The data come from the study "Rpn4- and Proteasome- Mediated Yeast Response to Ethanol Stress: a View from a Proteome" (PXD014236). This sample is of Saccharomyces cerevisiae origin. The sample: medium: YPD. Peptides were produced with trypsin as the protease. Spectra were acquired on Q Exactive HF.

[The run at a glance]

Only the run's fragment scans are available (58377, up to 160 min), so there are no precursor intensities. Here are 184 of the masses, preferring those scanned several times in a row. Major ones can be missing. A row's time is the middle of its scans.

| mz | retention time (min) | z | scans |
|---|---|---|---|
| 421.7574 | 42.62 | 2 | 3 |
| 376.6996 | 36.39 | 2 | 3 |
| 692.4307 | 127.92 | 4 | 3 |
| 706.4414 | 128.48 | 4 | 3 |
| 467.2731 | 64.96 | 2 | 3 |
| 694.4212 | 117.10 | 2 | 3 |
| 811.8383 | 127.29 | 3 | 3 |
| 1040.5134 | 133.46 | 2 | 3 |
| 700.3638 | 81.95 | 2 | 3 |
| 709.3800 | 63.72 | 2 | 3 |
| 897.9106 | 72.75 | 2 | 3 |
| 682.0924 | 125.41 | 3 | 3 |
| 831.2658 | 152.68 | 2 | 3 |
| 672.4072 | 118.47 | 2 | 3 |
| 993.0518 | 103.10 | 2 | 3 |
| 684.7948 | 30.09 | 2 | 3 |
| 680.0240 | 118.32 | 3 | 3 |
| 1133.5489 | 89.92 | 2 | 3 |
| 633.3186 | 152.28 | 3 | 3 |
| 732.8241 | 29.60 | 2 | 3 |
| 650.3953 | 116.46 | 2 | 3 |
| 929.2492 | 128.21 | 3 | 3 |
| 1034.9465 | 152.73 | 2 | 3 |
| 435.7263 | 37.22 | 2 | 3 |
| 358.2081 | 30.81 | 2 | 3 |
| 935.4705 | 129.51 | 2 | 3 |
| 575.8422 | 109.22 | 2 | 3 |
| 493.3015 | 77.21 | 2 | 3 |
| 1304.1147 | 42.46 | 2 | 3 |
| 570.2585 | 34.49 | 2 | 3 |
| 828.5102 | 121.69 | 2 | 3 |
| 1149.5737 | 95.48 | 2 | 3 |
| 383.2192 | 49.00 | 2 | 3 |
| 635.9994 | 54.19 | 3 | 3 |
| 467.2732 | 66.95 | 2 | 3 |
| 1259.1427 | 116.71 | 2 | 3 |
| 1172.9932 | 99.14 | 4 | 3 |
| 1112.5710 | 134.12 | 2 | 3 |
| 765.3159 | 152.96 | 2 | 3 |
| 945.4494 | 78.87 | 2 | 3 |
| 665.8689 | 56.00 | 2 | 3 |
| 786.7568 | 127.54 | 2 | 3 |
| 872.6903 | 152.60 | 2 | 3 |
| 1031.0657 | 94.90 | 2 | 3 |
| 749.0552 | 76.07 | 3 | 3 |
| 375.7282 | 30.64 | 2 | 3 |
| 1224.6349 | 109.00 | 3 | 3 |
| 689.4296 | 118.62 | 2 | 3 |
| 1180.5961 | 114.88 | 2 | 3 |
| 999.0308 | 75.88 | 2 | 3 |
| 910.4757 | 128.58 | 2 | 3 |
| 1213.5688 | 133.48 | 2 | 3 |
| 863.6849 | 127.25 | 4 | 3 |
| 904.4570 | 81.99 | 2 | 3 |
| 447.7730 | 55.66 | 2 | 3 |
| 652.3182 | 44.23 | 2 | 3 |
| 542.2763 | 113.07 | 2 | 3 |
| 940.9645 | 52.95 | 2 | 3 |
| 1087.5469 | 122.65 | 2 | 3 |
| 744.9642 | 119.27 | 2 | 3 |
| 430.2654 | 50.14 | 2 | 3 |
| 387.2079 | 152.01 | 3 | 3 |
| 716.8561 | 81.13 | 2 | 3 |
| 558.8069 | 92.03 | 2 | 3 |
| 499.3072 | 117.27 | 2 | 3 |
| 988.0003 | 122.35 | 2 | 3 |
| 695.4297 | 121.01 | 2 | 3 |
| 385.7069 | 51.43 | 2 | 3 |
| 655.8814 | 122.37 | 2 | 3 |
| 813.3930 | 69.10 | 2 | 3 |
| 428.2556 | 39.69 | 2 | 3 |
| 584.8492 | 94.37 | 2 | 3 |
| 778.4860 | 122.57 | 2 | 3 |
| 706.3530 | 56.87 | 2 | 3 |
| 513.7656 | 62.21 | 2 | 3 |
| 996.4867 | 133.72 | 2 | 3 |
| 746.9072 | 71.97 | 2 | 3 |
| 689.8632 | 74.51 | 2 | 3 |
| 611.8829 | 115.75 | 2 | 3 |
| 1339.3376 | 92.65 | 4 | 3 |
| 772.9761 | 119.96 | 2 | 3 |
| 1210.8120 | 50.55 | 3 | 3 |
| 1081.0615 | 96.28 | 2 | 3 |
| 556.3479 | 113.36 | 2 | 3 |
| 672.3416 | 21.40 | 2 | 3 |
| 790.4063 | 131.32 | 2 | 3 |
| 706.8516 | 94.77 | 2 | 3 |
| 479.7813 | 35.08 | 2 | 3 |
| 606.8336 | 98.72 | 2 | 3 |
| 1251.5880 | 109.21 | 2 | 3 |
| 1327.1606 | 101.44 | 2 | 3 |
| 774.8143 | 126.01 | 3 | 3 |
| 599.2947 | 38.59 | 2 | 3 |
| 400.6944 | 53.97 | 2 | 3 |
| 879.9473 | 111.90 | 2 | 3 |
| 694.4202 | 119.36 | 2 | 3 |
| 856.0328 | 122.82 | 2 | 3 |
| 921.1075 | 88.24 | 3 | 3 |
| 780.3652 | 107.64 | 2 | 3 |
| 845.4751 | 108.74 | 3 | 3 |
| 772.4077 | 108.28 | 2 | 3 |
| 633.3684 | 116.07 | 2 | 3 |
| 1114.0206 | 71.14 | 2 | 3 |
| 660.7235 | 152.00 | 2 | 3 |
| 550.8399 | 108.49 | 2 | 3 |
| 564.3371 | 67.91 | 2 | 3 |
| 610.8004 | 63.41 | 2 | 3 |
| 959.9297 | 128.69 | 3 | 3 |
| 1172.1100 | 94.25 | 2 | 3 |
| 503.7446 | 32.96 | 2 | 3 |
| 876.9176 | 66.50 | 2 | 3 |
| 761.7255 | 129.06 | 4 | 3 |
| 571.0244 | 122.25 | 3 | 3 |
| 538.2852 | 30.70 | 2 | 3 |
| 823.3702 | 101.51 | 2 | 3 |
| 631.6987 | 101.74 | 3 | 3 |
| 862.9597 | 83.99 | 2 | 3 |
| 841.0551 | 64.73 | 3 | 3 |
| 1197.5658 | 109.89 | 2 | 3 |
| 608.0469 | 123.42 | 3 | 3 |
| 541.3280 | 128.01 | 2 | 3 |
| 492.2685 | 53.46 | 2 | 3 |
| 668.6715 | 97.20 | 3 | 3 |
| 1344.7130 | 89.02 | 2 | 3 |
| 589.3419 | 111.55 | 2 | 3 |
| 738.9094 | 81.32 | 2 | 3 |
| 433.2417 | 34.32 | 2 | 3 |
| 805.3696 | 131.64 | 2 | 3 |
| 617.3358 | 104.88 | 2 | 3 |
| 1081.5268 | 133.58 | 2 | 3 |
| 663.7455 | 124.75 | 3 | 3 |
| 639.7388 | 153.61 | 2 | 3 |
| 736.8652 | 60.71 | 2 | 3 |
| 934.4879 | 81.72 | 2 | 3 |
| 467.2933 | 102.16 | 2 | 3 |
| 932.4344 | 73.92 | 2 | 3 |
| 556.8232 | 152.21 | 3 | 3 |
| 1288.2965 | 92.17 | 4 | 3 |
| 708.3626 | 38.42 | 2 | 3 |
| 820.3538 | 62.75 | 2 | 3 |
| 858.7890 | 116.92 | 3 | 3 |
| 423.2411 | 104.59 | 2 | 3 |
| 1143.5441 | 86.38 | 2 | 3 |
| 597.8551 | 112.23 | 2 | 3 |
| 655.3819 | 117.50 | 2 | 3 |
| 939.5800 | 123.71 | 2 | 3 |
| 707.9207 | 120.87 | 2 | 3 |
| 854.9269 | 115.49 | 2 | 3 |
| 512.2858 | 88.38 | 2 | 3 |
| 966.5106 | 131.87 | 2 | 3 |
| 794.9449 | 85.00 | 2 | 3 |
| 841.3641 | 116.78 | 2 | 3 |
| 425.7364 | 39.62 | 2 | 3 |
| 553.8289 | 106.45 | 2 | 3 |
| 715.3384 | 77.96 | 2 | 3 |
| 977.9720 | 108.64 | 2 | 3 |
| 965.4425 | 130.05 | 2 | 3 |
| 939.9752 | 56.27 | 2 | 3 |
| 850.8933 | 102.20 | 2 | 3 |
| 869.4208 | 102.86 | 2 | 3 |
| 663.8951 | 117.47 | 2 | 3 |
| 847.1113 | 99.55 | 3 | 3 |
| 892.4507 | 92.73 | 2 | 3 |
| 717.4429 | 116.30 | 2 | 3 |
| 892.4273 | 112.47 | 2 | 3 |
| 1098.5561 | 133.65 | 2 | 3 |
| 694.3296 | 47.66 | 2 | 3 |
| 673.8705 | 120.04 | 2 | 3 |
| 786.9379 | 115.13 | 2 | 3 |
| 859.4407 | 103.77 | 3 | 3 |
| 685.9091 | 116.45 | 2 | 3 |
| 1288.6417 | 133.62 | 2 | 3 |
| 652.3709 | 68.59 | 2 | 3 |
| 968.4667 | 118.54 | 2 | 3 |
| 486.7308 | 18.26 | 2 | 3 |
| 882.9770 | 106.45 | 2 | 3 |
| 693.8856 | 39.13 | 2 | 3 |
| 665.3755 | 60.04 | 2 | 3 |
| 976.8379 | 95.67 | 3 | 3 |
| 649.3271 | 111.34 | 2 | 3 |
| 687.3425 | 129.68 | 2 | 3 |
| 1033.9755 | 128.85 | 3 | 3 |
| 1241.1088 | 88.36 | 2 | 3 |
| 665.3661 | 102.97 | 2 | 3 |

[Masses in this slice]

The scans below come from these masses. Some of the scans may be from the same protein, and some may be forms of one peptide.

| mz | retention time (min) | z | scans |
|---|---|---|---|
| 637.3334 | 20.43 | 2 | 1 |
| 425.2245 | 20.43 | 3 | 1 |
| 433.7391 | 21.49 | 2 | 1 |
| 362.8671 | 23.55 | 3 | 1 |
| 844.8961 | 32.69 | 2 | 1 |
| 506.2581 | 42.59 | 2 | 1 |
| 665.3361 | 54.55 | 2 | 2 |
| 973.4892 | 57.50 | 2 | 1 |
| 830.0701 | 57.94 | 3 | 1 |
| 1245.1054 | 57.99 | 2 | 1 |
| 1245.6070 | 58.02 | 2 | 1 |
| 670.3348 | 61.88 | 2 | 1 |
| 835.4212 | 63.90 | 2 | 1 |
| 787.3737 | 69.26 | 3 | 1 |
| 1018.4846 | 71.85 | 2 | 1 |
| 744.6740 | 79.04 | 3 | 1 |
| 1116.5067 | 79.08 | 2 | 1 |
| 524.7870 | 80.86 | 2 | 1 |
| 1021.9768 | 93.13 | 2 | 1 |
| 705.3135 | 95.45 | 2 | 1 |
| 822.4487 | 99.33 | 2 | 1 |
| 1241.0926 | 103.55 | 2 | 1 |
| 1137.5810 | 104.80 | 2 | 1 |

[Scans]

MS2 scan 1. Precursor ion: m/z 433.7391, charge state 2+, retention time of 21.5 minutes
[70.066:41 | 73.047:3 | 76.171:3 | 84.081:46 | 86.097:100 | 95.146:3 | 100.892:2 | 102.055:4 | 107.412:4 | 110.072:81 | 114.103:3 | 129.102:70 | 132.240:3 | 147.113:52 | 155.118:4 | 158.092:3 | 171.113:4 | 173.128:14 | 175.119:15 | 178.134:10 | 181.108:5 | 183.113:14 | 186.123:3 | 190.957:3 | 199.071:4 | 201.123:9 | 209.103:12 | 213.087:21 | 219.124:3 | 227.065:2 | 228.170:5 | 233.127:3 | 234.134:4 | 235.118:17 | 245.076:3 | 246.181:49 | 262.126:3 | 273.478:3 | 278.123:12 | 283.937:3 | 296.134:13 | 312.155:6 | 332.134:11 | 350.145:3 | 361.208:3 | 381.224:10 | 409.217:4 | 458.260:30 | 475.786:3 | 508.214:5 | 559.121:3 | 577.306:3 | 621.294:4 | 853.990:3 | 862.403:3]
Top candidate: LSAHPDVK
ID confidence: very high
Protein: Aldehyde dehydrogenase 5, mitochondrial (ALD5, P40047)
Ions assigned:
* 147.11 = y1
* 246.18 = y2
* 361.21 = y3
* 458.26 = y4
* 201.12 = b2
* 409.22 = b4
* 621.29 = b6
* 129.10 = y1-18
* 228.17 = y2-18
* 577.31 = y5-18
* 183.11 = b2-18
* 173.13 = a2
* 381.22 = a4
* 181.11 = internal AH-28
* 209.10 = internal AH
* 213.09 = internal PD
* 235.12 = internal HP
* 278.12 = internal SAH-18
* 296.13 = internal SAH
* 312.16 = internal PDV
* 350.15 = internal HPD
* 70.07 = imm P
* 84.08 = imm K-17
* 86.10 = imm L/I
* 110.07 = imm H

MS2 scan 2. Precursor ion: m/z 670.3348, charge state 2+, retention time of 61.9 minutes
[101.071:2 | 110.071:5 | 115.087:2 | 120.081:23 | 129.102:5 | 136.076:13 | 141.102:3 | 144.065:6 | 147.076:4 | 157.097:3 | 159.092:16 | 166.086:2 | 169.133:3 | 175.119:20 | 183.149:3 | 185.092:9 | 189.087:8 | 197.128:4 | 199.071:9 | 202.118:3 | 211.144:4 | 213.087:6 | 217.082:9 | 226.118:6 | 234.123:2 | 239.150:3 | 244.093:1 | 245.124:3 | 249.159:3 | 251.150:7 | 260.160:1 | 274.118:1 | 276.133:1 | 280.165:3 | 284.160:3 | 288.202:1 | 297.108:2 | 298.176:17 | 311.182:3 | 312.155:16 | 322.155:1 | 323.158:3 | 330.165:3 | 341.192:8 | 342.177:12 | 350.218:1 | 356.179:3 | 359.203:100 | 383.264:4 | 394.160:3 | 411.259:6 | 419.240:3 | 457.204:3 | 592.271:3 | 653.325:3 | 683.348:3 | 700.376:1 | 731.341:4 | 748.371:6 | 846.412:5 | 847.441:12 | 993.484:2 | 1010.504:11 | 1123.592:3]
Top candidate: DTLYVRPQSNF
ID confidence: very high
Protein: Iron transport multicopper oxidase FET3 (FET3, P38993)
Ions assigned:
* 166.09 = y1
* 592.27 = y5
* 748.37 = y6
* 847.44 = y7
* 1010.50 = y8
* 1123.59 = y9
* 217.08 = b2
* 330.17 = b3
* 731.34 = y6-17
* 993.48 = y8-17
* 199.07 = b2-18
* 312.16 = b3-18
* 189.09 = a2
* 419.24 = internal YVR
* 101.07 = imm Q
* 120.08 = imm F
* 136.08 = imm Y

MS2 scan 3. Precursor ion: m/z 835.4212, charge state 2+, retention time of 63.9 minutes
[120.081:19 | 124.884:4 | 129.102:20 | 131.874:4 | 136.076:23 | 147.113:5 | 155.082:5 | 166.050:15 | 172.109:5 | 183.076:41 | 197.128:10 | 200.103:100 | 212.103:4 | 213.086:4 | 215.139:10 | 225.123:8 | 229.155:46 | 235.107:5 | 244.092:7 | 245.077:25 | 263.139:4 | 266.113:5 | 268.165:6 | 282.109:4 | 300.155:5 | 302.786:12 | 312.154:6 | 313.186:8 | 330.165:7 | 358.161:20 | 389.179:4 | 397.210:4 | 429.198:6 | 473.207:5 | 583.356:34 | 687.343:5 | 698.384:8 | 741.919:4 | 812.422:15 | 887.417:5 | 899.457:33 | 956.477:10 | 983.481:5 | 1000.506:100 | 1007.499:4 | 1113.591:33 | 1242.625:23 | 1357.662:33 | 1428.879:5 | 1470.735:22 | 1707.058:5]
Top candidate: AQLDEITSNDRPTPL
ID confidence: very high
Protein: DNA-directed RNA polymerase I subunit RPA49 (RPA49, Q01080)
Ions assigned:
* 229.16 = y2
* 583.36 = y5
* 698.38 = y6
* 812.42 = y7
* 899.46 = y8
* 1000.51 = y9
* 1113.59 = y10
* 1242.63 = y11
* 1357.66 = y12
* 1470.74 = y13
* 200.10 = b2
* 313.19 = b3
* 983.48 = y9-17
* 183.08 = b2-17
* 172.11 = a2
* 197.13 = internal IT-18
* 215.14 = internal IT
* 245.08 = internal DE
* 358.16 = internal LDE
* 473.21 = internal SNDR

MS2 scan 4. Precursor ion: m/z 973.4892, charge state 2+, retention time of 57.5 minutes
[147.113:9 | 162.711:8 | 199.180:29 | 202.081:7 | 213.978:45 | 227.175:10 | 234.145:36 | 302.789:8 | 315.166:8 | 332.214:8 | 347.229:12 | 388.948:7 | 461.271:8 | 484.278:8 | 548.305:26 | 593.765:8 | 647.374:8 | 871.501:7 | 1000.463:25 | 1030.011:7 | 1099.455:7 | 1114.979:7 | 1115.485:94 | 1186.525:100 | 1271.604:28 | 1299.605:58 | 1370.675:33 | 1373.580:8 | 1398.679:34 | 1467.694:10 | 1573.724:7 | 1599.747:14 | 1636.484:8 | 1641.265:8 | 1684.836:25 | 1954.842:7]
Top candidate: LIEEERDDDALVSNLSK
ID confidence: very high
Protein: ADP-ribosylation factor-binding protein GGA1 (GGA1, Q06336)
Ions assigned:
* 147.11 = y1
* 234.15 = y2
* 347.23 = y3
* 461.27 = y4
* 548.31 = y5
* 647.37 = y6
* 227.18 = b2
* 1000.46 = b8
* 1115.49 = b9
* 1186.53 = b10
* 593.77 = b10^2
* 1299.61 = b11
* 1398.68 = b12
* 1599.75 = b14
* 1573.72 = y14-17
* 1467.69 = b13-18
* 199.18 = a2
* 1271.60 = a11
* 1370.68 = a12
* 202.08 = internal SN
* 315.17 = internal SNL

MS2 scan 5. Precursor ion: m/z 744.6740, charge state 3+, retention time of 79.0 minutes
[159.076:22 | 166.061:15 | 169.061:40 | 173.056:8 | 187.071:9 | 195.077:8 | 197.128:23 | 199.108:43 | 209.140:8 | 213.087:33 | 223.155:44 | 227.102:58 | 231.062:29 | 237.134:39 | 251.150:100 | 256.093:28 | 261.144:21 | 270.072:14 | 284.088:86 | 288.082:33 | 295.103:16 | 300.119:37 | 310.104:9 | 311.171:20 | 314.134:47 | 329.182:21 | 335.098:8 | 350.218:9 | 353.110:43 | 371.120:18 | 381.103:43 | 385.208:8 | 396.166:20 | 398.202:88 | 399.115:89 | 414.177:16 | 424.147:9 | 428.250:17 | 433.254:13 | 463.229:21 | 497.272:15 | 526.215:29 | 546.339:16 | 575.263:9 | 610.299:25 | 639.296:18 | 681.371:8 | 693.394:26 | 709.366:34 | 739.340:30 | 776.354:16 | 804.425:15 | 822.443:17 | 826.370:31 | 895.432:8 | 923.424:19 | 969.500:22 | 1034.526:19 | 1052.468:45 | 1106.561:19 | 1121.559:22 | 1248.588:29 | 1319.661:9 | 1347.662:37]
Top candidate: EGDDAPESPDIHFEPVVHLE
ID confidence: high
Protein: Ran-specific GTPase-activating protein 1 (YRB1, P41920)
Ions assigned:
* 261.14 = y2
* 398.20 = y3
* 497.27 = y4
* 693.39 = y6
* 969.50 = y8
* 1106.56 = y9
* 187.07 = b2
* 804.43 = y7-18
* 169.06 = b2-18
* 284.09 = b3-18
* 399.12 = b4-18
* 159.08 = a2
* 288.08 = internal GDD
* 300.12 = internal SPD
* 314.13 = internal PES
* 350.22 = internal VHL
* 396.17 = internal HFE-18
* 414.18 = internal HFE
* 433.25 = internal PVVH
* 463.23 = internal PDIH
* 526.22 = internal PESPD
* 546.34 = internal PVVHL
* 610.30 = internal PDIHF
* 639.30 = internal PESPDI
* 739.34 = internal PDIHFE

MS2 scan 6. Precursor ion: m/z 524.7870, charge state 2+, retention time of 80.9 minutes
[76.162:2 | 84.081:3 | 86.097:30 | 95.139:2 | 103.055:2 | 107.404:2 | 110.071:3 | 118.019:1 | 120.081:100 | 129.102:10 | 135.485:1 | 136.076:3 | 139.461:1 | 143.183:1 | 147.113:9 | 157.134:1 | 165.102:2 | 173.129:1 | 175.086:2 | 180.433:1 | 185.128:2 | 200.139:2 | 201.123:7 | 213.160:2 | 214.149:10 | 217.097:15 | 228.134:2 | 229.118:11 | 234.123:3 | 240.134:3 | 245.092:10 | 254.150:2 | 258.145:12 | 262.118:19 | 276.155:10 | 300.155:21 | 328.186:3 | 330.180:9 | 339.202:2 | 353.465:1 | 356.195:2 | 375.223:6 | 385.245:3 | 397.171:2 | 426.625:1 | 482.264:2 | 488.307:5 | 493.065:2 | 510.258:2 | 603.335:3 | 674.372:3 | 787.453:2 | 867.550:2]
Top candidate: FNLADLVEK
ID confidence: very high
Protein: Aldehyde dehydrogenase 5, mitochondrial (ALD5, P40047)
Ions assigned:
* 147.11 = y1
* 276.16 = y2
* 375.22 = y3
* 488.31 = y4
* 603.34 = y5
* 674.37 = y6
* 787.45 = y7
* 262.12 = b2
* 129.10 = y1-18
* 258.15 = y2-18
* 245.09 = b2-17
* 234.12 = a2
* 157.13 = internal LA-28
* 185.13 = internal LA
* 200.14 = internal NL-28
* 201.12 = internal DL-28
* 213.16 = internal LV
* 228.13 = internal NL
* 229.12 = internal DL
* 300.16 = internal LAD
* 328.19 = internal DLV
* 84.08 = imm K-17
* 86.10 = imm L/I
* 120.08 = imm F

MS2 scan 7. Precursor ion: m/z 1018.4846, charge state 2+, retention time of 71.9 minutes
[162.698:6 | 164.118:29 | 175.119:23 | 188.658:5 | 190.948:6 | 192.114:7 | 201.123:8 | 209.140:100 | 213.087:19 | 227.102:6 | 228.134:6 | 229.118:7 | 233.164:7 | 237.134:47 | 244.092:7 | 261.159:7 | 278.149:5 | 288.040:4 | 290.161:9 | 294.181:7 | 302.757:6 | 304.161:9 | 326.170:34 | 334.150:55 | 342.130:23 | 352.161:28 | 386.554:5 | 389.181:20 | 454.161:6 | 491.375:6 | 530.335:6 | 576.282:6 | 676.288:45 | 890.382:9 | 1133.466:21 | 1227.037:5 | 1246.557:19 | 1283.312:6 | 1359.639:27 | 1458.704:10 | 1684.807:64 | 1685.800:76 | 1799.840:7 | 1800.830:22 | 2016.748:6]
Top candidate: HVDPEVLLNEVDENEER
ID confidence: very high
Protein: Iron transport multicopper oxidase FET3 (FET3, P38993)
Ions assigned:
* 175.12 = y1
* 304.16 = y2
* 676.29 = y5
* 890.38 = y7
* 1133.47 = y9
* 1246.56 = y10
* 1359.64 = y11
* 1458.70 = y12
* 1684.81 = y14
* 1799.84 = y15
* 237.13 = b2
* 352.16 = b3
* 334.15 = b3-18
* 209.14 = a2
* 201.12 = internal EV-28
* 213.09 = internal DP
* 227.10 = internal PE
* 228.13 = internal LN
* 229.12 = internal EV
* 244.09 = internal NE
* 326.17 = internal PEV
* 342.13 = internal DPE
* 1685.80 = y14+i

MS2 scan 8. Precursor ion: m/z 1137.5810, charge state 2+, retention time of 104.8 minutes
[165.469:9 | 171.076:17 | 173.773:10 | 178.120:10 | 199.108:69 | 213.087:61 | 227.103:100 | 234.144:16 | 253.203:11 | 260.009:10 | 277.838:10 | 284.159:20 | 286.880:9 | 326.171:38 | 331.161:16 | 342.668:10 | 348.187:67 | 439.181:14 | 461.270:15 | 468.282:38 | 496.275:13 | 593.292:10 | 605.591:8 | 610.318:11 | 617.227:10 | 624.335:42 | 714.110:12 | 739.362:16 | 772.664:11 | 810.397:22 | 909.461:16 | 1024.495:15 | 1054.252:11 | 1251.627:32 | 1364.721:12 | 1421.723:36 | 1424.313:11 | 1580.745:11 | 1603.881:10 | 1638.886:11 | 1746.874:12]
Top candidate: STLPEPDLGLNLDVADYINSK
ID confidence: very high
Protein: ADP-ribosylation factor-binding protein GGA1 (GGA1, Q06336)
Ions assigned:
* 234.14 = y2
* 348.19 = y3
* 461.27 = y4
* 624.34 = y5
* 739.36 = y6
* 810.40 = y7
* 909.46 = y8
* 1024.50 = y9
* 1251.63 = y11
* 1364.72 = y12
* 1421.72 = y13
* 1746.87 = y16
* 331.16 = y3-17
* 171.08 = b2-18
* 284.16 = b3-18
* 199.11 = internal PE-28
* 213.09 = internal PD
* 227.10 = internal PE
* 326.17 = internal PDL
* 439.18 = internal PEPD
* 496.28 = internal PDLGL
* 610.32 = internal PDLGLN

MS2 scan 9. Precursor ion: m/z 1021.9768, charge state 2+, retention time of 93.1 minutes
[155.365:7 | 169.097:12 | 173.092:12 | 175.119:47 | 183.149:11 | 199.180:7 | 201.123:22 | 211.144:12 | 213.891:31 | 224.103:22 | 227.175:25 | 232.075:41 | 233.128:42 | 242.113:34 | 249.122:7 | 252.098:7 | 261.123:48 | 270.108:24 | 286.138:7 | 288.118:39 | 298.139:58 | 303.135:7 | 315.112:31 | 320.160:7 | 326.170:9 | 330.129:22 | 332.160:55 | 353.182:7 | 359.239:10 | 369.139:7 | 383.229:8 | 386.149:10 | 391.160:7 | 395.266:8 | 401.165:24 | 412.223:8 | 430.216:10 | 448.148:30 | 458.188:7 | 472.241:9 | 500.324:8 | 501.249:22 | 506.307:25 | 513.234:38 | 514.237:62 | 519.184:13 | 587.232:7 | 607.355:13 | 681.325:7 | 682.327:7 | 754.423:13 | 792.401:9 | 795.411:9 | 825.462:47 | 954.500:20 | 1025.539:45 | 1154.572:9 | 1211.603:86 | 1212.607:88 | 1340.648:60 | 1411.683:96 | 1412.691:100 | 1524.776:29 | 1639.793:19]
Top candidate: AC[Carbamidomethyl]TADIAEGEAEAFTFAIR
ID confidence: very high
Protein: Ran-specific GTPase-activating protein 1 (YRB1, P41920)
Ions assigned:
* 175.12 = y1
* 359.24 = y3
* 506.31 = y4
* 607.36 = y5
* 754.42 = y6
* 825.46 = y7
* 954.50 = y8
* 1025.54 = y9
* 1154.57 = y10
* 1211.60 = y11
* 1340.65 = y12
* 1411.68 = y13
* 1524.78 = y14
* 1639.79 = y15
* 232.08 = b2
* 519.18 = b5
* 315.11 = b3-18
* 386.15 = b4-18
* 270.11 = internal TAD-18
* 288.12 = internal TAD
* 320.16 = internal AFT
* 330.13 = internal EAE
* 401.17 = internal EAEA
* 448.15 = internal C[Carbamidomethyl]TAD
* 1212.61 = y11+i
* 1412.69 = y13+i

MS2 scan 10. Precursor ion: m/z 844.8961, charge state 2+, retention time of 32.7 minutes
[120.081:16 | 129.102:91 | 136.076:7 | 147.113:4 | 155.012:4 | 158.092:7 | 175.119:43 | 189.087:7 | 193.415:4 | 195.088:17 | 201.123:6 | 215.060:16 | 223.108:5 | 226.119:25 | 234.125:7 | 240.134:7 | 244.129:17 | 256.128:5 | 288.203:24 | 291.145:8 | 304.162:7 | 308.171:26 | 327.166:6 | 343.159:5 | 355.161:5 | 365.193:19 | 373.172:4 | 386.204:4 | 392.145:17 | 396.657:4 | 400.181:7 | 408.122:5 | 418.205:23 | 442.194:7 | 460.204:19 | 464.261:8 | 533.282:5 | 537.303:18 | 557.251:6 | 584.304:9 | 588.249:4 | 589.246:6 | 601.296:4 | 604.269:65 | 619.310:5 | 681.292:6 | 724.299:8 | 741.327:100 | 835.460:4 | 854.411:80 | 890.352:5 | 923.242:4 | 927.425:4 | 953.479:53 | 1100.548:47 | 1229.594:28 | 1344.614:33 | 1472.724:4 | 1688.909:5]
Top candidate: SEKDEFVLHGENER
ID confidence: very high
Protein: DNA-directed RNA polymerase I subunit RPA49 (RPA49, Q01080)
Ions assigned:
* 175.12 = y1
* 304.16 = y2
* 418.21 = y3
* 604.27 = y5
* 741.33 = y6
* 854.41 = y7
* 953.48 = y8
* 1100.55 = y9
* 1229.59 = y10
* 1344.61 = y11
* 1472.72 = y12
* 460.20 = b4
* 589.25 = b5
* 158.09 = y1-17
* 724.30 = y6-17
* 327.17 = b3-18
* 442.19 = b4-18
* 189.09 = a2
* 195.09 = internal HG
* 244.13 = internal KD
* 308.17 = internal LHG
* 355.16 = internal EKD-18
* 373.17 = internal EKD
* 392.15 = internal DEF
* 120.08 = imm F

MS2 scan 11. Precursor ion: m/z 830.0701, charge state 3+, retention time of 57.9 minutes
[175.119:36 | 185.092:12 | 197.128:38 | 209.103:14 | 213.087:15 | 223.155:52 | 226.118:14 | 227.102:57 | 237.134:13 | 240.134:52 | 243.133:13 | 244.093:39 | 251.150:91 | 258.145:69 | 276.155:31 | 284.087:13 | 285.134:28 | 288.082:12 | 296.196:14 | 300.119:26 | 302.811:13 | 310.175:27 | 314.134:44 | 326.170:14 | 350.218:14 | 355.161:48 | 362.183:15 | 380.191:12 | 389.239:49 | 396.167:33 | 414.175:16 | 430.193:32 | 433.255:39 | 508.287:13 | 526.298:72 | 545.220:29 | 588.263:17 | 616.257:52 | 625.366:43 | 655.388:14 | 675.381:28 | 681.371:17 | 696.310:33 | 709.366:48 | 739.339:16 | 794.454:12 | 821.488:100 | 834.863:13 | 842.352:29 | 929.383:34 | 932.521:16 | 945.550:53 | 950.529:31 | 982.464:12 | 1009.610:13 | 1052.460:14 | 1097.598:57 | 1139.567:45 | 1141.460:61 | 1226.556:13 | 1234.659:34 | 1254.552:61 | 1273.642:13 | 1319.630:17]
Top candidate: KEGDDAPESPDIHFEPVVHLEK
ID confidence: very high
Protein: Ran-specific GTPase-activating protein 1 (YRB1, P41920)
Ions assigned:
* 276.16 = y2
* 389.24 = y3
* 526.30 = y4
* 625.37 = y5
* 821.49 = y7
* 950.53 = y8
* 1097.60 = y9
* 1234.66 = y10
* 258.15 = b2
* 430.19 = b4
* 545.22 = b5
* 616.26 = b6
* 842.35 = b8
* 929.38 = b9
* 1141.46 = b11
* 1254.55 = b12
* 696.31 = b13^2
* 508.29 = y4-18
* 932.52 = y8-18
* 240.13 = b2-18
* 300.12 = b6-17^2
* 588.26 = a6
* 1226.56 = a12
* 185.09 = internal SP
* 197.13 = internal PV
* 213.09 = internal PD
* 223.16 = internal IH-28
* 227.10 = internal PE
* 237.13 = internal VH
* 243.13 = internal LE
* 251.15 = internal IH
* 285.13 = internal HF
* 288.08 = internal GDD
* 296.20 = internal PVV
* 314.13 = internal PES
* 326.17 = internal PDI
* 350.22 = internal VHL
* 362.18 = internal HLE-18
* 380.19 = internal HLE
* 396.17 = internal HFE-18
* 414.18 = internal HFE
* 433.26 = internal PVVH
* 675.38 = internal PVVHLE
* 739.34 = internal PDIHFE

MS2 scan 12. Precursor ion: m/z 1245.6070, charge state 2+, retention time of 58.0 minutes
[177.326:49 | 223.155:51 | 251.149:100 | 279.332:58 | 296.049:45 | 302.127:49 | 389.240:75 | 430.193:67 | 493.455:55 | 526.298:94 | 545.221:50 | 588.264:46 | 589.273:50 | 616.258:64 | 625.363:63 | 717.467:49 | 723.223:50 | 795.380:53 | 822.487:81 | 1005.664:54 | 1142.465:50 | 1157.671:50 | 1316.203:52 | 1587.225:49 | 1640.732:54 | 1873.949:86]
Top candidate: KEGDDAPESPDIHFEPVVHLEK as its M+2 isotope
ID confidence: high
Protein: Ran-specific GTPase-activating protein 1 (YRB1, P41920)
Ions assigned:
* 389.24 = y3
* 526.30 = y4
* 625.36 = y5
* 430.19 = b4
* 545.22 = b5
* 616.26 = b6
* 588.26 = a6

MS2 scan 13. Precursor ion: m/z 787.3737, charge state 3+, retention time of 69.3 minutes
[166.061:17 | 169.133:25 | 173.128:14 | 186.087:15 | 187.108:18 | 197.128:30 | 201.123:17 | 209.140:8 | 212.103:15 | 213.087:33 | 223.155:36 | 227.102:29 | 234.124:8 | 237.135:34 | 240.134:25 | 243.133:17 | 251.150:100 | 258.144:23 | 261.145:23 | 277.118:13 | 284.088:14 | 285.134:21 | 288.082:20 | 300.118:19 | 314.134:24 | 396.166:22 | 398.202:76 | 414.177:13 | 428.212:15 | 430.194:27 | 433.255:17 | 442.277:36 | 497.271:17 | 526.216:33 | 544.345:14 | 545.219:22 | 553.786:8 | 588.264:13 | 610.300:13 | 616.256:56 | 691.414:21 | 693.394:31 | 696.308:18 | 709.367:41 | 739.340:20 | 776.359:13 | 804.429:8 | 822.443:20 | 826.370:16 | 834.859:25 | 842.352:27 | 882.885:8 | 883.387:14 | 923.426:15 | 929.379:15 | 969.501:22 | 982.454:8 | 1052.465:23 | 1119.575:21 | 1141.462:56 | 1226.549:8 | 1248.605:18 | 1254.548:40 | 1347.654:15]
Against scan 11, the neutral mass is about 128.09 Da lighter. Recurring here: scan 11's b4, b5, b6, b8, b9, b11, b12 and b13^2. Moved by the same mass: scan 11's y3 to 261.15 (y2 here), y4 to 398.20 (y3 here), y5 to 497.27 (y4 here), y7 to 693.39 (y6 here), y8 to 822.44 (y7 here).
Top candidate: KEGDDAPESPDIHFEPVVHLE
ID confidence: very high
Protein: Ran-specific GTPase-activating protein 1 (YRB1, P41920)
Ions assigned:
* 261.15 = y2
* 398.20 = y3
* 497.27 = y4
* 693.39 = y6
* 822.44 = y7
* 969.50 = y8
* 553.79 = y9^2
* 258.14 = b2
* 430.19 = b4
* 545.22 = b5
* 616.26 = b6
* 842.35 = b8
* 929.38 = b9
* 1141.46 = b11
* 1254.55 = b12
* 696.31 = b13^2
* 882.89 = b16^2
* 243.13 = y2-18
* 804.43 = y7-18
* 240.13 = b2-18
* 300.12 = b6-17^2
* 923.43 = b17-18^2
* 588.26 = a6
* 1226.55 = a12
* 288.08 = internal GDD
* 314.13 = internal PES
* 396.17 = internal HFE-18
* 414.18 = internal HFE
* 433.26 = internal PVVH
* 526.22 = internal PESPD
* 610.30 = internal PDIHF
* 739.34 = internal PDIHFE
* 883.39 = b16^2+i

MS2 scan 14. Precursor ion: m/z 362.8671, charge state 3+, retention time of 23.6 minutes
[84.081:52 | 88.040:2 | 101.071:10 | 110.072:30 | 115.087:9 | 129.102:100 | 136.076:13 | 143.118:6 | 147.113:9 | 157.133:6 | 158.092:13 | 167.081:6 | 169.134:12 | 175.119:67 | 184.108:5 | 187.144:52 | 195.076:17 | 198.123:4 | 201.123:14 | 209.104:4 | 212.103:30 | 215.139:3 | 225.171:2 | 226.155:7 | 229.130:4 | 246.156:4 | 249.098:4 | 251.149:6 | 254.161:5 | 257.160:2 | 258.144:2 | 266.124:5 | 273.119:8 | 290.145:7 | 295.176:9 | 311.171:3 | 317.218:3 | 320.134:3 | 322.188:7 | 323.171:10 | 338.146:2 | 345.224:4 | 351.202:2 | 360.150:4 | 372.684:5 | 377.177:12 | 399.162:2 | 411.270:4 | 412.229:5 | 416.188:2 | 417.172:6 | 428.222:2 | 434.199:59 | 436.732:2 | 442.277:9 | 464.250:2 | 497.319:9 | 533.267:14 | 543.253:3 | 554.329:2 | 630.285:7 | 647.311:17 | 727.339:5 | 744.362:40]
Top candidate: TLKPNVGSDR
ID confidence: very high
Protein: Ran-specific GTPase-activating protein 1 (YRB1, P41920)
Ions assigned:
* 175.12 = y1
* 290.15 = y2
* 377.18 = y3
* 434.20 = y4
* 533.27 = y5
* 647.31 = y6
* 744.36 = y7
* 372.68 = y7^2
* 436.73 = y8^2
* 215.14 = b2
* 554.33 = b5
* 158.09 = y1-17
* 273.12 = y2-17
* 360.15 = y3-17
* 416.19 = y4-18
* 417.17 = y4-17
* 630.29 = y6-17
* 727.34 = y7-17
* 428.22 = y8-17^2
* 187.14 = a2
* 184.11 = internal PN-28
* 212.10 = internal PN
* 226.16 = internal KP
* 311.17 = internal PNV
* 84.08 = imm K-17
* 88.04 = imm D

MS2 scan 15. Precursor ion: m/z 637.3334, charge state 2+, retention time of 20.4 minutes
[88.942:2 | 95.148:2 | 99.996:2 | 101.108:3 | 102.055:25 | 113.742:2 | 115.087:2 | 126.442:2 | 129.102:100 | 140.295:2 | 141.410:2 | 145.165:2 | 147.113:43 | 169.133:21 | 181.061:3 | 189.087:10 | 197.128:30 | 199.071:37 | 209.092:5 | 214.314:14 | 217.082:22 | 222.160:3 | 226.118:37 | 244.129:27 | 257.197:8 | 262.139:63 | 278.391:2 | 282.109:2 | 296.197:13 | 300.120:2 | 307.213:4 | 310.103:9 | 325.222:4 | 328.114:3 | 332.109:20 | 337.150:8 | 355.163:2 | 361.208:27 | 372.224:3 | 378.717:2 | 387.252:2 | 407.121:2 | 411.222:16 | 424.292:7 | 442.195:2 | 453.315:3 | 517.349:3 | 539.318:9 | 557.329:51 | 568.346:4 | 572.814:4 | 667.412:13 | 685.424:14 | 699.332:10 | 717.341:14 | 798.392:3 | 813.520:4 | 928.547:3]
Top candidate: [Acetyl]-SSEDKKPVVDK
ID confidence: very high
Protein: Ran-specific GTPase-activating protein 1 (YRB1, P41920)
Ions assigned:
* 147.11 = y1
* 262.14 = y2
* 361.21 = y3
* 557.33 = y5
* 685.42 = y6
* 813.52 = y7
* 928.55 = y8
* 572.81 = y10^2
* 217.08 = b2
* 717.34 = b6
* 129.10 = y1-18
* 244.13 = y2-18
* 539.32 = y5-18
* 667.41 = y6-18
* 199.07 = b2-18
* 328.11 = b3-18
* 699.33 = b6-18
* 102.06 = a1
* 189.09 = a2
* 169.13 = internal PV-28
* 197.13 = internal PV
* 257.20 = internal KK
* 296.20 = internal PVV
* 325.22 = internal KPV
* 332.11 = internal SED
* 372.22 = internal DKK
* 411.22 = internal PVVD
* 424.29 = internal KPVV
* 453.32 = internal KKPV
* 101.11 = imm K

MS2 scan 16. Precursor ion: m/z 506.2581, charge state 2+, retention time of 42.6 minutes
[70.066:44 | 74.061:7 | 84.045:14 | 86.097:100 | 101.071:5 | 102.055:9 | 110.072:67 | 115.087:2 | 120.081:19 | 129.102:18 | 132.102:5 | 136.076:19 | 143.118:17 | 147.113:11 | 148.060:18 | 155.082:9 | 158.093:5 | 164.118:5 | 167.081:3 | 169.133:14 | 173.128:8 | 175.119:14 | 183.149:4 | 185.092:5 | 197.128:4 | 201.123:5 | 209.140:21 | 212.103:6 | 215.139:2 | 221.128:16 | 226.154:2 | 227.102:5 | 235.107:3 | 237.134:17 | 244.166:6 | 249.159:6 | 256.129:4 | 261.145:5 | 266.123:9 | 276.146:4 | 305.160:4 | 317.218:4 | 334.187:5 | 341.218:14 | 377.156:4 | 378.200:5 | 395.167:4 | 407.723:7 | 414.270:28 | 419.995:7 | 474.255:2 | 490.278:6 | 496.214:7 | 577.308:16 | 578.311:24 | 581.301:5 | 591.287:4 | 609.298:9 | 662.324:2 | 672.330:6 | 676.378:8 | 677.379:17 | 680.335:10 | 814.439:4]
Top candidate: HQETLAAIE
ID confidence: high
Protein: Aldehyde dehydrogenase 5, mitochondrial (ALD5, P40047)
Ions assigned:
* 148.06 = y1
* 261.15 = y2
* 266.12 = b2
* 395.17 = b3
* 496.21 = b4
* 609.30 = b5
* 680.34 = b6
* 377.16 = b3-18
* 591.29 = b5-18
* 662.32 = b6-18
* 581.30 = a5
* 74.06 = imm T
* 84.05 = imm E-18
* 86.10 = imm L/I
* 101.07 = imm Q
* 102.06 = imm E
* 110.07 = imm H

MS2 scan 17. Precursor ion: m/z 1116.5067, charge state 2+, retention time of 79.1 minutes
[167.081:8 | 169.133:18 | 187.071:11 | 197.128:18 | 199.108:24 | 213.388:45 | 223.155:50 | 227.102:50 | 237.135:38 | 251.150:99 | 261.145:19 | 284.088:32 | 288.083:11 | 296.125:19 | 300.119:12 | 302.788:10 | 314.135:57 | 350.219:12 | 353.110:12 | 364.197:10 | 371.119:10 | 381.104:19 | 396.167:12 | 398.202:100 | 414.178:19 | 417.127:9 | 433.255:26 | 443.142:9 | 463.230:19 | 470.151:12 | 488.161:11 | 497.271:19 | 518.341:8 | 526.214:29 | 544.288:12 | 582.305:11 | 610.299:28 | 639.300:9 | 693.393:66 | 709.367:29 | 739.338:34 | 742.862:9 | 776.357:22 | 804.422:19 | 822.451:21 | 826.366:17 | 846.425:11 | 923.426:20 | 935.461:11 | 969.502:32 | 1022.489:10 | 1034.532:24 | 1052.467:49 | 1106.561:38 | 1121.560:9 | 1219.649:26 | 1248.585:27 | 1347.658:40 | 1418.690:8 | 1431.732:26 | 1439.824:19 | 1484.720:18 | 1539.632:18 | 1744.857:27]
The same neutral mass as scan 5, in a different charge state and at about the same time. Recurring here: scan 5's b2, y2, y3, y4, y6, y8 and y9.
Top candidate: EGDDAPESPDIHFEPVVHLE
ID confidence: very high
Protein: Ran-specific GTPase-activating protein 1 (YRB1, P41920)
Ions assigned:
* 261.15 = y2
* 398.20 = y3
* 497.27 = y4
* 693.39 = y6
* 822.45 = y7
* 969.50 = y8
* 1106.56 = y9
* 1219.65 = y10
* 1431.73 = y12
* 1744.86 = y15
* 187.07 = b2
* 417.13 = b4
* 488.16 = b5
* 1539.63 = b14
* 804.42 = y7-18
* 284.09 = b3-18
* 470.15 = b5-18
* 288.08 = internal GDD
* 296.13 = internal PES-18
* 300.12 = internal SPD
* 314.14 = internal PES
* 350.22 = internal VHL
* 396.17 = internal HFE-18
* 414.18 = internal HFE
* 433.26 = internal PVVH
* 463.23 = internal PDIH
* 526.21 = internal PESPD
* 610.30 = internal PDIHF
* 639.30 = internal PESPDI
* 739.34 = internal PDIHFE

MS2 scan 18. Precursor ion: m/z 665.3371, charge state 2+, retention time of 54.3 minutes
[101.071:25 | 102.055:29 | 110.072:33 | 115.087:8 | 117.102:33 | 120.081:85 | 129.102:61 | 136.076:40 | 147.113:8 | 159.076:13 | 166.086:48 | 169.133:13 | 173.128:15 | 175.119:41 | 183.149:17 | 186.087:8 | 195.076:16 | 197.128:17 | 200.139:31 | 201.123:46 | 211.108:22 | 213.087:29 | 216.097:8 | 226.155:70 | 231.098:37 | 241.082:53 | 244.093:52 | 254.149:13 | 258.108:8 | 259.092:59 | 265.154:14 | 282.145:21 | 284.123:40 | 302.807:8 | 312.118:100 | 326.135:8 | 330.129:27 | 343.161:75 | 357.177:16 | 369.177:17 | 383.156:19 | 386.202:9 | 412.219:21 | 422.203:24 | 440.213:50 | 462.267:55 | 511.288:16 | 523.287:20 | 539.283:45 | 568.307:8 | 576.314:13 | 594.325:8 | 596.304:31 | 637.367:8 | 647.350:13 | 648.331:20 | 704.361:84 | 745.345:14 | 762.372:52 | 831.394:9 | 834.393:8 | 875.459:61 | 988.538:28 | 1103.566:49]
Top candidate: EEAAPKPPSSAVF
ID confidence: moderate
Protein: Ran-specific GTPase-activating protein 1 (YRB1, P41920), if the peptide is right
Ions assigned:
* 166.09 = y1
* 265.15 = y2
* 704.36 = y7
* 259.09 = b2
* 330.13 = b3
* 241.08 = b2-18
* 312.12 = b3-18
* 383.16 = b4-18
* 102.06 = a1
* 231.10 = a2
* 282.15 = internal PPS
* 343.16 = internal PSSA
* 369.18 = internal EAAP
* 440.21 = internal PPSSA
* 539.28 = internal PPSSAV
* 594.33 = internal PKPPSS
* 120.08 = imm F

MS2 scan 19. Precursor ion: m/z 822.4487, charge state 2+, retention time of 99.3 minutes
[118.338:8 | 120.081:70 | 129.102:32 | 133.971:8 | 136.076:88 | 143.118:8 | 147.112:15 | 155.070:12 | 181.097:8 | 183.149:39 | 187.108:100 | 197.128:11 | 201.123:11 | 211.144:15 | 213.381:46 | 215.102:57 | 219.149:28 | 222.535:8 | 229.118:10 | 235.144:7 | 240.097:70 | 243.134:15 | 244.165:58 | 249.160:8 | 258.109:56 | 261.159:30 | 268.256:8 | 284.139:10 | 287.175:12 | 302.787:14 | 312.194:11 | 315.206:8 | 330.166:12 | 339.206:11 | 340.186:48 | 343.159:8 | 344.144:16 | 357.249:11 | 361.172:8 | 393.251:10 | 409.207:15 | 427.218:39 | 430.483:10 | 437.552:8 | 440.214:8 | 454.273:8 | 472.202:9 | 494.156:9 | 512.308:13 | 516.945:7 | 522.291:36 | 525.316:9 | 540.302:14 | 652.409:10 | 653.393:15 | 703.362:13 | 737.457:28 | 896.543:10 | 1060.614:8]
Top candidate: DVEQIYPIESIIPK
ID confidence: very high
Protein: DNA-directed RNA polymerase I subunit RPA49 (RPA49, Q01080)
Ions assigned:
* 147.11 = y1
* 244.17 = y2
* 357.25 = y3
* 896.54 = y8
* 215.10 = b2
* 344.14 = b3
* 472.20 = b4
* 129.10 = y1-18
* 187.11 = a2
* 330.17 = internal IES
* 340.19 = internal PIE
* 427.22 = internal PIES
* 540.30 = internal PIESI
* 136.08 = imm Y

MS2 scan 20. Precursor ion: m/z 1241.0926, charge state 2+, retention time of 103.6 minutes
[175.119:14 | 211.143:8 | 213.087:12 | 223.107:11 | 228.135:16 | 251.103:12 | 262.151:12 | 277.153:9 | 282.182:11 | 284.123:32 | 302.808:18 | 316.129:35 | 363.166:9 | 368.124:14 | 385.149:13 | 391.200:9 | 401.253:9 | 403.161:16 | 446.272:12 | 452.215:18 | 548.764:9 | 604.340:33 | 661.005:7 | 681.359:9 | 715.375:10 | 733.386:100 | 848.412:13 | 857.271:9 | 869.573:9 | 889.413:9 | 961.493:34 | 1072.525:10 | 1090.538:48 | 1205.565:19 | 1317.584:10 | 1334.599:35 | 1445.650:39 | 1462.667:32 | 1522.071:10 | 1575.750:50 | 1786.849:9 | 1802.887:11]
Top candidate: WESYLNLLQEDELDEGTALSR
ID confidence: very high
Protein: DNA-directed RNA polymerases I, II, and III subunit RPABC5 (RPB10, P22139)
Ions assigned:
* 175.12 = y1
* 262.15 = y2
* 446.27 = y4
* 604.34 = y6
* 733.39 = y7
* 848.41 = y8
* 961.49 = y9
* 1090.54 = y10
* 1205.57 = y11
* 1334.60 = y12
* 1462.67 = y13
* 1575.75 = y14
* 1802.89 = y16
* 316.13 = b2
* 403.16 = b3
* 715.38 = y7-18
* 1072.53 = y10-18
* 1317.58 = y12-17
* 1445.65 = y13-17
* 385.15 = b3-18
* 889.41 = b7-17
* 223.11 = internal SY-28
* 228.14 = internal LN
* 251.10 = internal SY
* 277.15 = internal YL
* 391.20 = internal YLN

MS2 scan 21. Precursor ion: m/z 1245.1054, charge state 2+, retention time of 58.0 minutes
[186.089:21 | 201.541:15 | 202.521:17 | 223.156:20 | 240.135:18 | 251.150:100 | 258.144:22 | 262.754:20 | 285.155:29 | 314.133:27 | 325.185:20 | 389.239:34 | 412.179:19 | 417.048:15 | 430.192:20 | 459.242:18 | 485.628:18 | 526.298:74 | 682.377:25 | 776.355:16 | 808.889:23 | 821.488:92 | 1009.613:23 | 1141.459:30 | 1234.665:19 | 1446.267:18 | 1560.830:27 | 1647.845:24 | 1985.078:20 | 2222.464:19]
Top candidate: KEGDDAPESPDIHFEPVVHLEK as its M+1 isotope
ID confidence: high
Protein: Ran-specific GTPase-activating protein 1 (YRB1, P41920)
Ions assigned:
* 389.24 = y3
* 526.30 = y4
* 821.49 = y7
* 1234.67 = y10
* 258.14 = b2
* 430.19 = b4
* 1141.46 = b11
* 240.14 = b2-18
* 412.18 = b4-18
* 314.13 = internal PES

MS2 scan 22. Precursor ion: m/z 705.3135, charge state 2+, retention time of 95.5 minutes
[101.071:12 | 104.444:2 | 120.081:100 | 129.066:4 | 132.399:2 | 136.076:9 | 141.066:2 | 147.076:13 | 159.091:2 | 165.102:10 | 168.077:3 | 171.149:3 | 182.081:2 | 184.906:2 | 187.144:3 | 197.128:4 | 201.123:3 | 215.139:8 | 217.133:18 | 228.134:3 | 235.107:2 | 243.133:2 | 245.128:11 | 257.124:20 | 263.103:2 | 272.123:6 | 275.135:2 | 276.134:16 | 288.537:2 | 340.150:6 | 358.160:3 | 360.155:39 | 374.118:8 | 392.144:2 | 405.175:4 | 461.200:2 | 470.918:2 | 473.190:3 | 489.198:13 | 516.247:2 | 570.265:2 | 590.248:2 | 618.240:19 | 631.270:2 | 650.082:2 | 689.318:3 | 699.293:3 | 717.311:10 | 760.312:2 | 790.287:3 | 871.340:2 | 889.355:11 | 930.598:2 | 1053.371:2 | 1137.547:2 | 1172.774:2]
Top candidate: VGDPFDEEVFQGA
ID confidence: high
Protein: Aldehyde dehydrogenase 5, mitochondrial (ALD5, P40047)
Ions assigned:
* 147.08 = y2
* 275.14 = y3
* 272.12 = b3
* 516.25 = b5
* 631.27 = b6
* 760.31 = b7
* 889.36 = b8
* 129.07 = y2-18
* 257.12 = y3-18
* 405.18 = y4-17
* 871.34 = b8-18
* 340.15 = internal EEV-18
* 358.16 = internal EEV
* 360.16 = internal DPF
* 374.12 = internal DEE
* 392.14 = internal FDE
* 473.19 = internal DEEV
* 489.20 = internal PFDE
* 618.24 = internal PFDEE
* 717.31 = internal PFDEEV
* 101.07 = imm Q
* 120.08 = imm F

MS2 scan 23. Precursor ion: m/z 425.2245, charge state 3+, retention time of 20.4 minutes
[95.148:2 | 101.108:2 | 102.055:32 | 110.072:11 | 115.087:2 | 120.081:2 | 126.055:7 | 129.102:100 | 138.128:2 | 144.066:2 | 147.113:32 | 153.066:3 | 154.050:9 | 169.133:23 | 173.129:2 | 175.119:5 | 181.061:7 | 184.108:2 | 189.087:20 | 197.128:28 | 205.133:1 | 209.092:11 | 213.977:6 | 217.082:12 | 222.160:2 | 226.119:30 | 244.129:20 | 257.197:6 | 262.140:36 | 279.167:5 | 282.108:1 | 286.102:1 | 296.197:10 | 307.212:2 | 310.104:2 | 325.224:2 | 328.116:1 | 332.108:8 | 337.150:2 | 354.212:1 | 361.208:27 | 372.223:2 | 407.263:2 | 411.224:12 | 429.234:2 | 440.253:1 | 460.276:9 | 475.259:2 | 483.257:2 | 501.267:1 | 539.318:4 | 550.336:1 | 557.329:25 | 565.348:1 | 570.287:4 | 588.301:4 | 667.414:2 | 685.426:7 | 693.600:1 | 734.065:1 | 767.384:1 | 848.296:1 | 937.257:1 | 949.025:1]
The same neutral mass as scan 15, in a different charge state and at about the same time. Recurring here: scan 15's b2, y1, y2, y3, y5 and y6.
Top candidate: [Acetyl]-SSEDKKPVVDK
ID confidence: very high
Protein: Ran-specific GTPase-activating protein 1 (YRB1, P41920)
Ions assigned:
* 147.11 = y1
* 262.14 = y2
* 361.21 = y3
* 460.28 = y4
* 557.33 = y5
* 279.17 = y5^2
* 685.43 = y6
* 407.26 = y7^2
* 217.08 = b2
* 129.10 = y1-18
* 244.13 = y2-18
* 539.32 = y5-18
* 667.41 = y6-18
* 328.12 = b3-18
* 102.06 = a1
* 189.09 = a2
* 169.13 = internal PV-28
* 197.13 = internal PV
* 257.20 = internal KK
* 296.20 = internal PVV
* 325.22 = internal KPV
* 332.11 = internal SED
* 372.22 = internal DKK
* 411.22 = internal PVVD
* 501.27 = internal EDKK
* 101.11 = imm K

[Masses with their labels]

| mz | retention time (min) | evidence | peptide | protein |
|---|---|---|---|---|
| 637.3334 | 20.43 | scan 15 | [Acetyl]-SSEDKKPVVDK | YRB1 |
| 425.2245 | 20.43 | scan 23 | [Acetyl]-SSEDKKPVVDK | YRB1 |
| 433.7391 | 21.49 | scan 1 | LSAHPDVK | ALD5 |
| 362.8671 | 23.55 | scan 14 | TLKPNVGSDR | YRB1 |
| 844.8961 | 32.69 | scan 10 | SEKDEFVLHGENER | RPA49 |
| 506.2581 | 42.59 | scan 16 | HQETLAAIE | ALD5 |
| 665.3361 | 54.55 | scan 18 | EEAAPKPPSSAVF (uncertain) | YRB1, if the peptide is right |
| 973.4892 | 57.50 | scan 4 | LIEEERDDDALVSNLSK | GGA1 |
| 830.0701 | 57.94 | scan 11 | KEGDDAPESPDIHFEPVVHLEK | YRB1 |
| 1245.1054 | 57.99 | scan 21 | KEGDDAPESPDIHFEPVVHLEK as its M+1 isotope | YRB1 |
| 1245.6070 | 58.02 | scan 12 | KEGDDAPESPDIHFEPVVHLEK as its M+2 isotope | YRB1 |
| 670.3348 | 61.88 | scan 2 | DTLYVRPQSNF | FET3 |
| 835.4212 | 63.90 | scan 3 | AQLDEITSNDRPTPL | RPA49 |
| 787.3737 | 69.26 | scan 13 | KEGDDAPESPDIHFEPVVHLE | YRB1 |
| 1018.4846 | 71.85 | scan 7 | HVDPEVLLNEVDENEER | FET3 |
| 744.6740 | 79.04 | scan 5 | EGDDAPESPDIHFEPVVHLE | YRB1 |
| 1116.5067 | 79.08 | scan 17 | EGDDAPESPDIHFEPVVHLE | YRB1 |
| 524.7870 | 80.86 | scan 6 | FNLADLVEK | ALD5 |
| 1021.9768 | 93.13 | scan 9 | AC[Carbamidomethyl]TADIAEGEAEAFTFAIR | YRB1 |
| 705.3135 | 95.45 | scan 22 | VGDPFDEEVFQGA | ALD5 |
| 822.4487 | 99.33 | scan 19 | DVEQIYPIESIIPK | RPA49 |
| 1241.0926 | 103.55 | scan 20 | WESYLNLLQEDELDEGTALSR | RPB10 |
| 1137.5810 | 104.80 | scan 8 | STLPEPDLGLNLDVADYINSK | GGA1 |

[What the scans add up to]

- Scans 1, 6, 16 and 22: 4 peptides of Aldehyde dehydrogenase 5, mitochondrial (ALD5, P40047). These scans cover residues 111-128, 253-260 and 351-363 of its 520 residues.
- Scans 2 and 7: 2 peptides of Iron transport multicopper oxidase FET3 (FET3, P38993). These scans cover residues 458-468 and 598-614 of its 636 residues.
- Scans 3, 10 and 19: 3 peptides of DNA-directed RNA polymerase I subunit RPA49 (RPA49, Q01080). These scans cover residues 46-59, 176-190 and 197-210 of its 415 residues.
- Scans 4 and 8: 2 peptides of ADP-ribosylation factor-binding protein GGA1 (GGA1, Q06336). These scans cover residues 32-52 and 284-300 of its 557 residues.
- Scans 5, 9, 11, 12, 13, 14, 15, 17, 21 and 23: 6 peptides of Ran-specific GTPase-activating protein 1 (YRB1, P41920). These scans cover residues 2-12, 52-73, 145-154 and 159-177 of its 201 residues. Scan 18 may belong here too.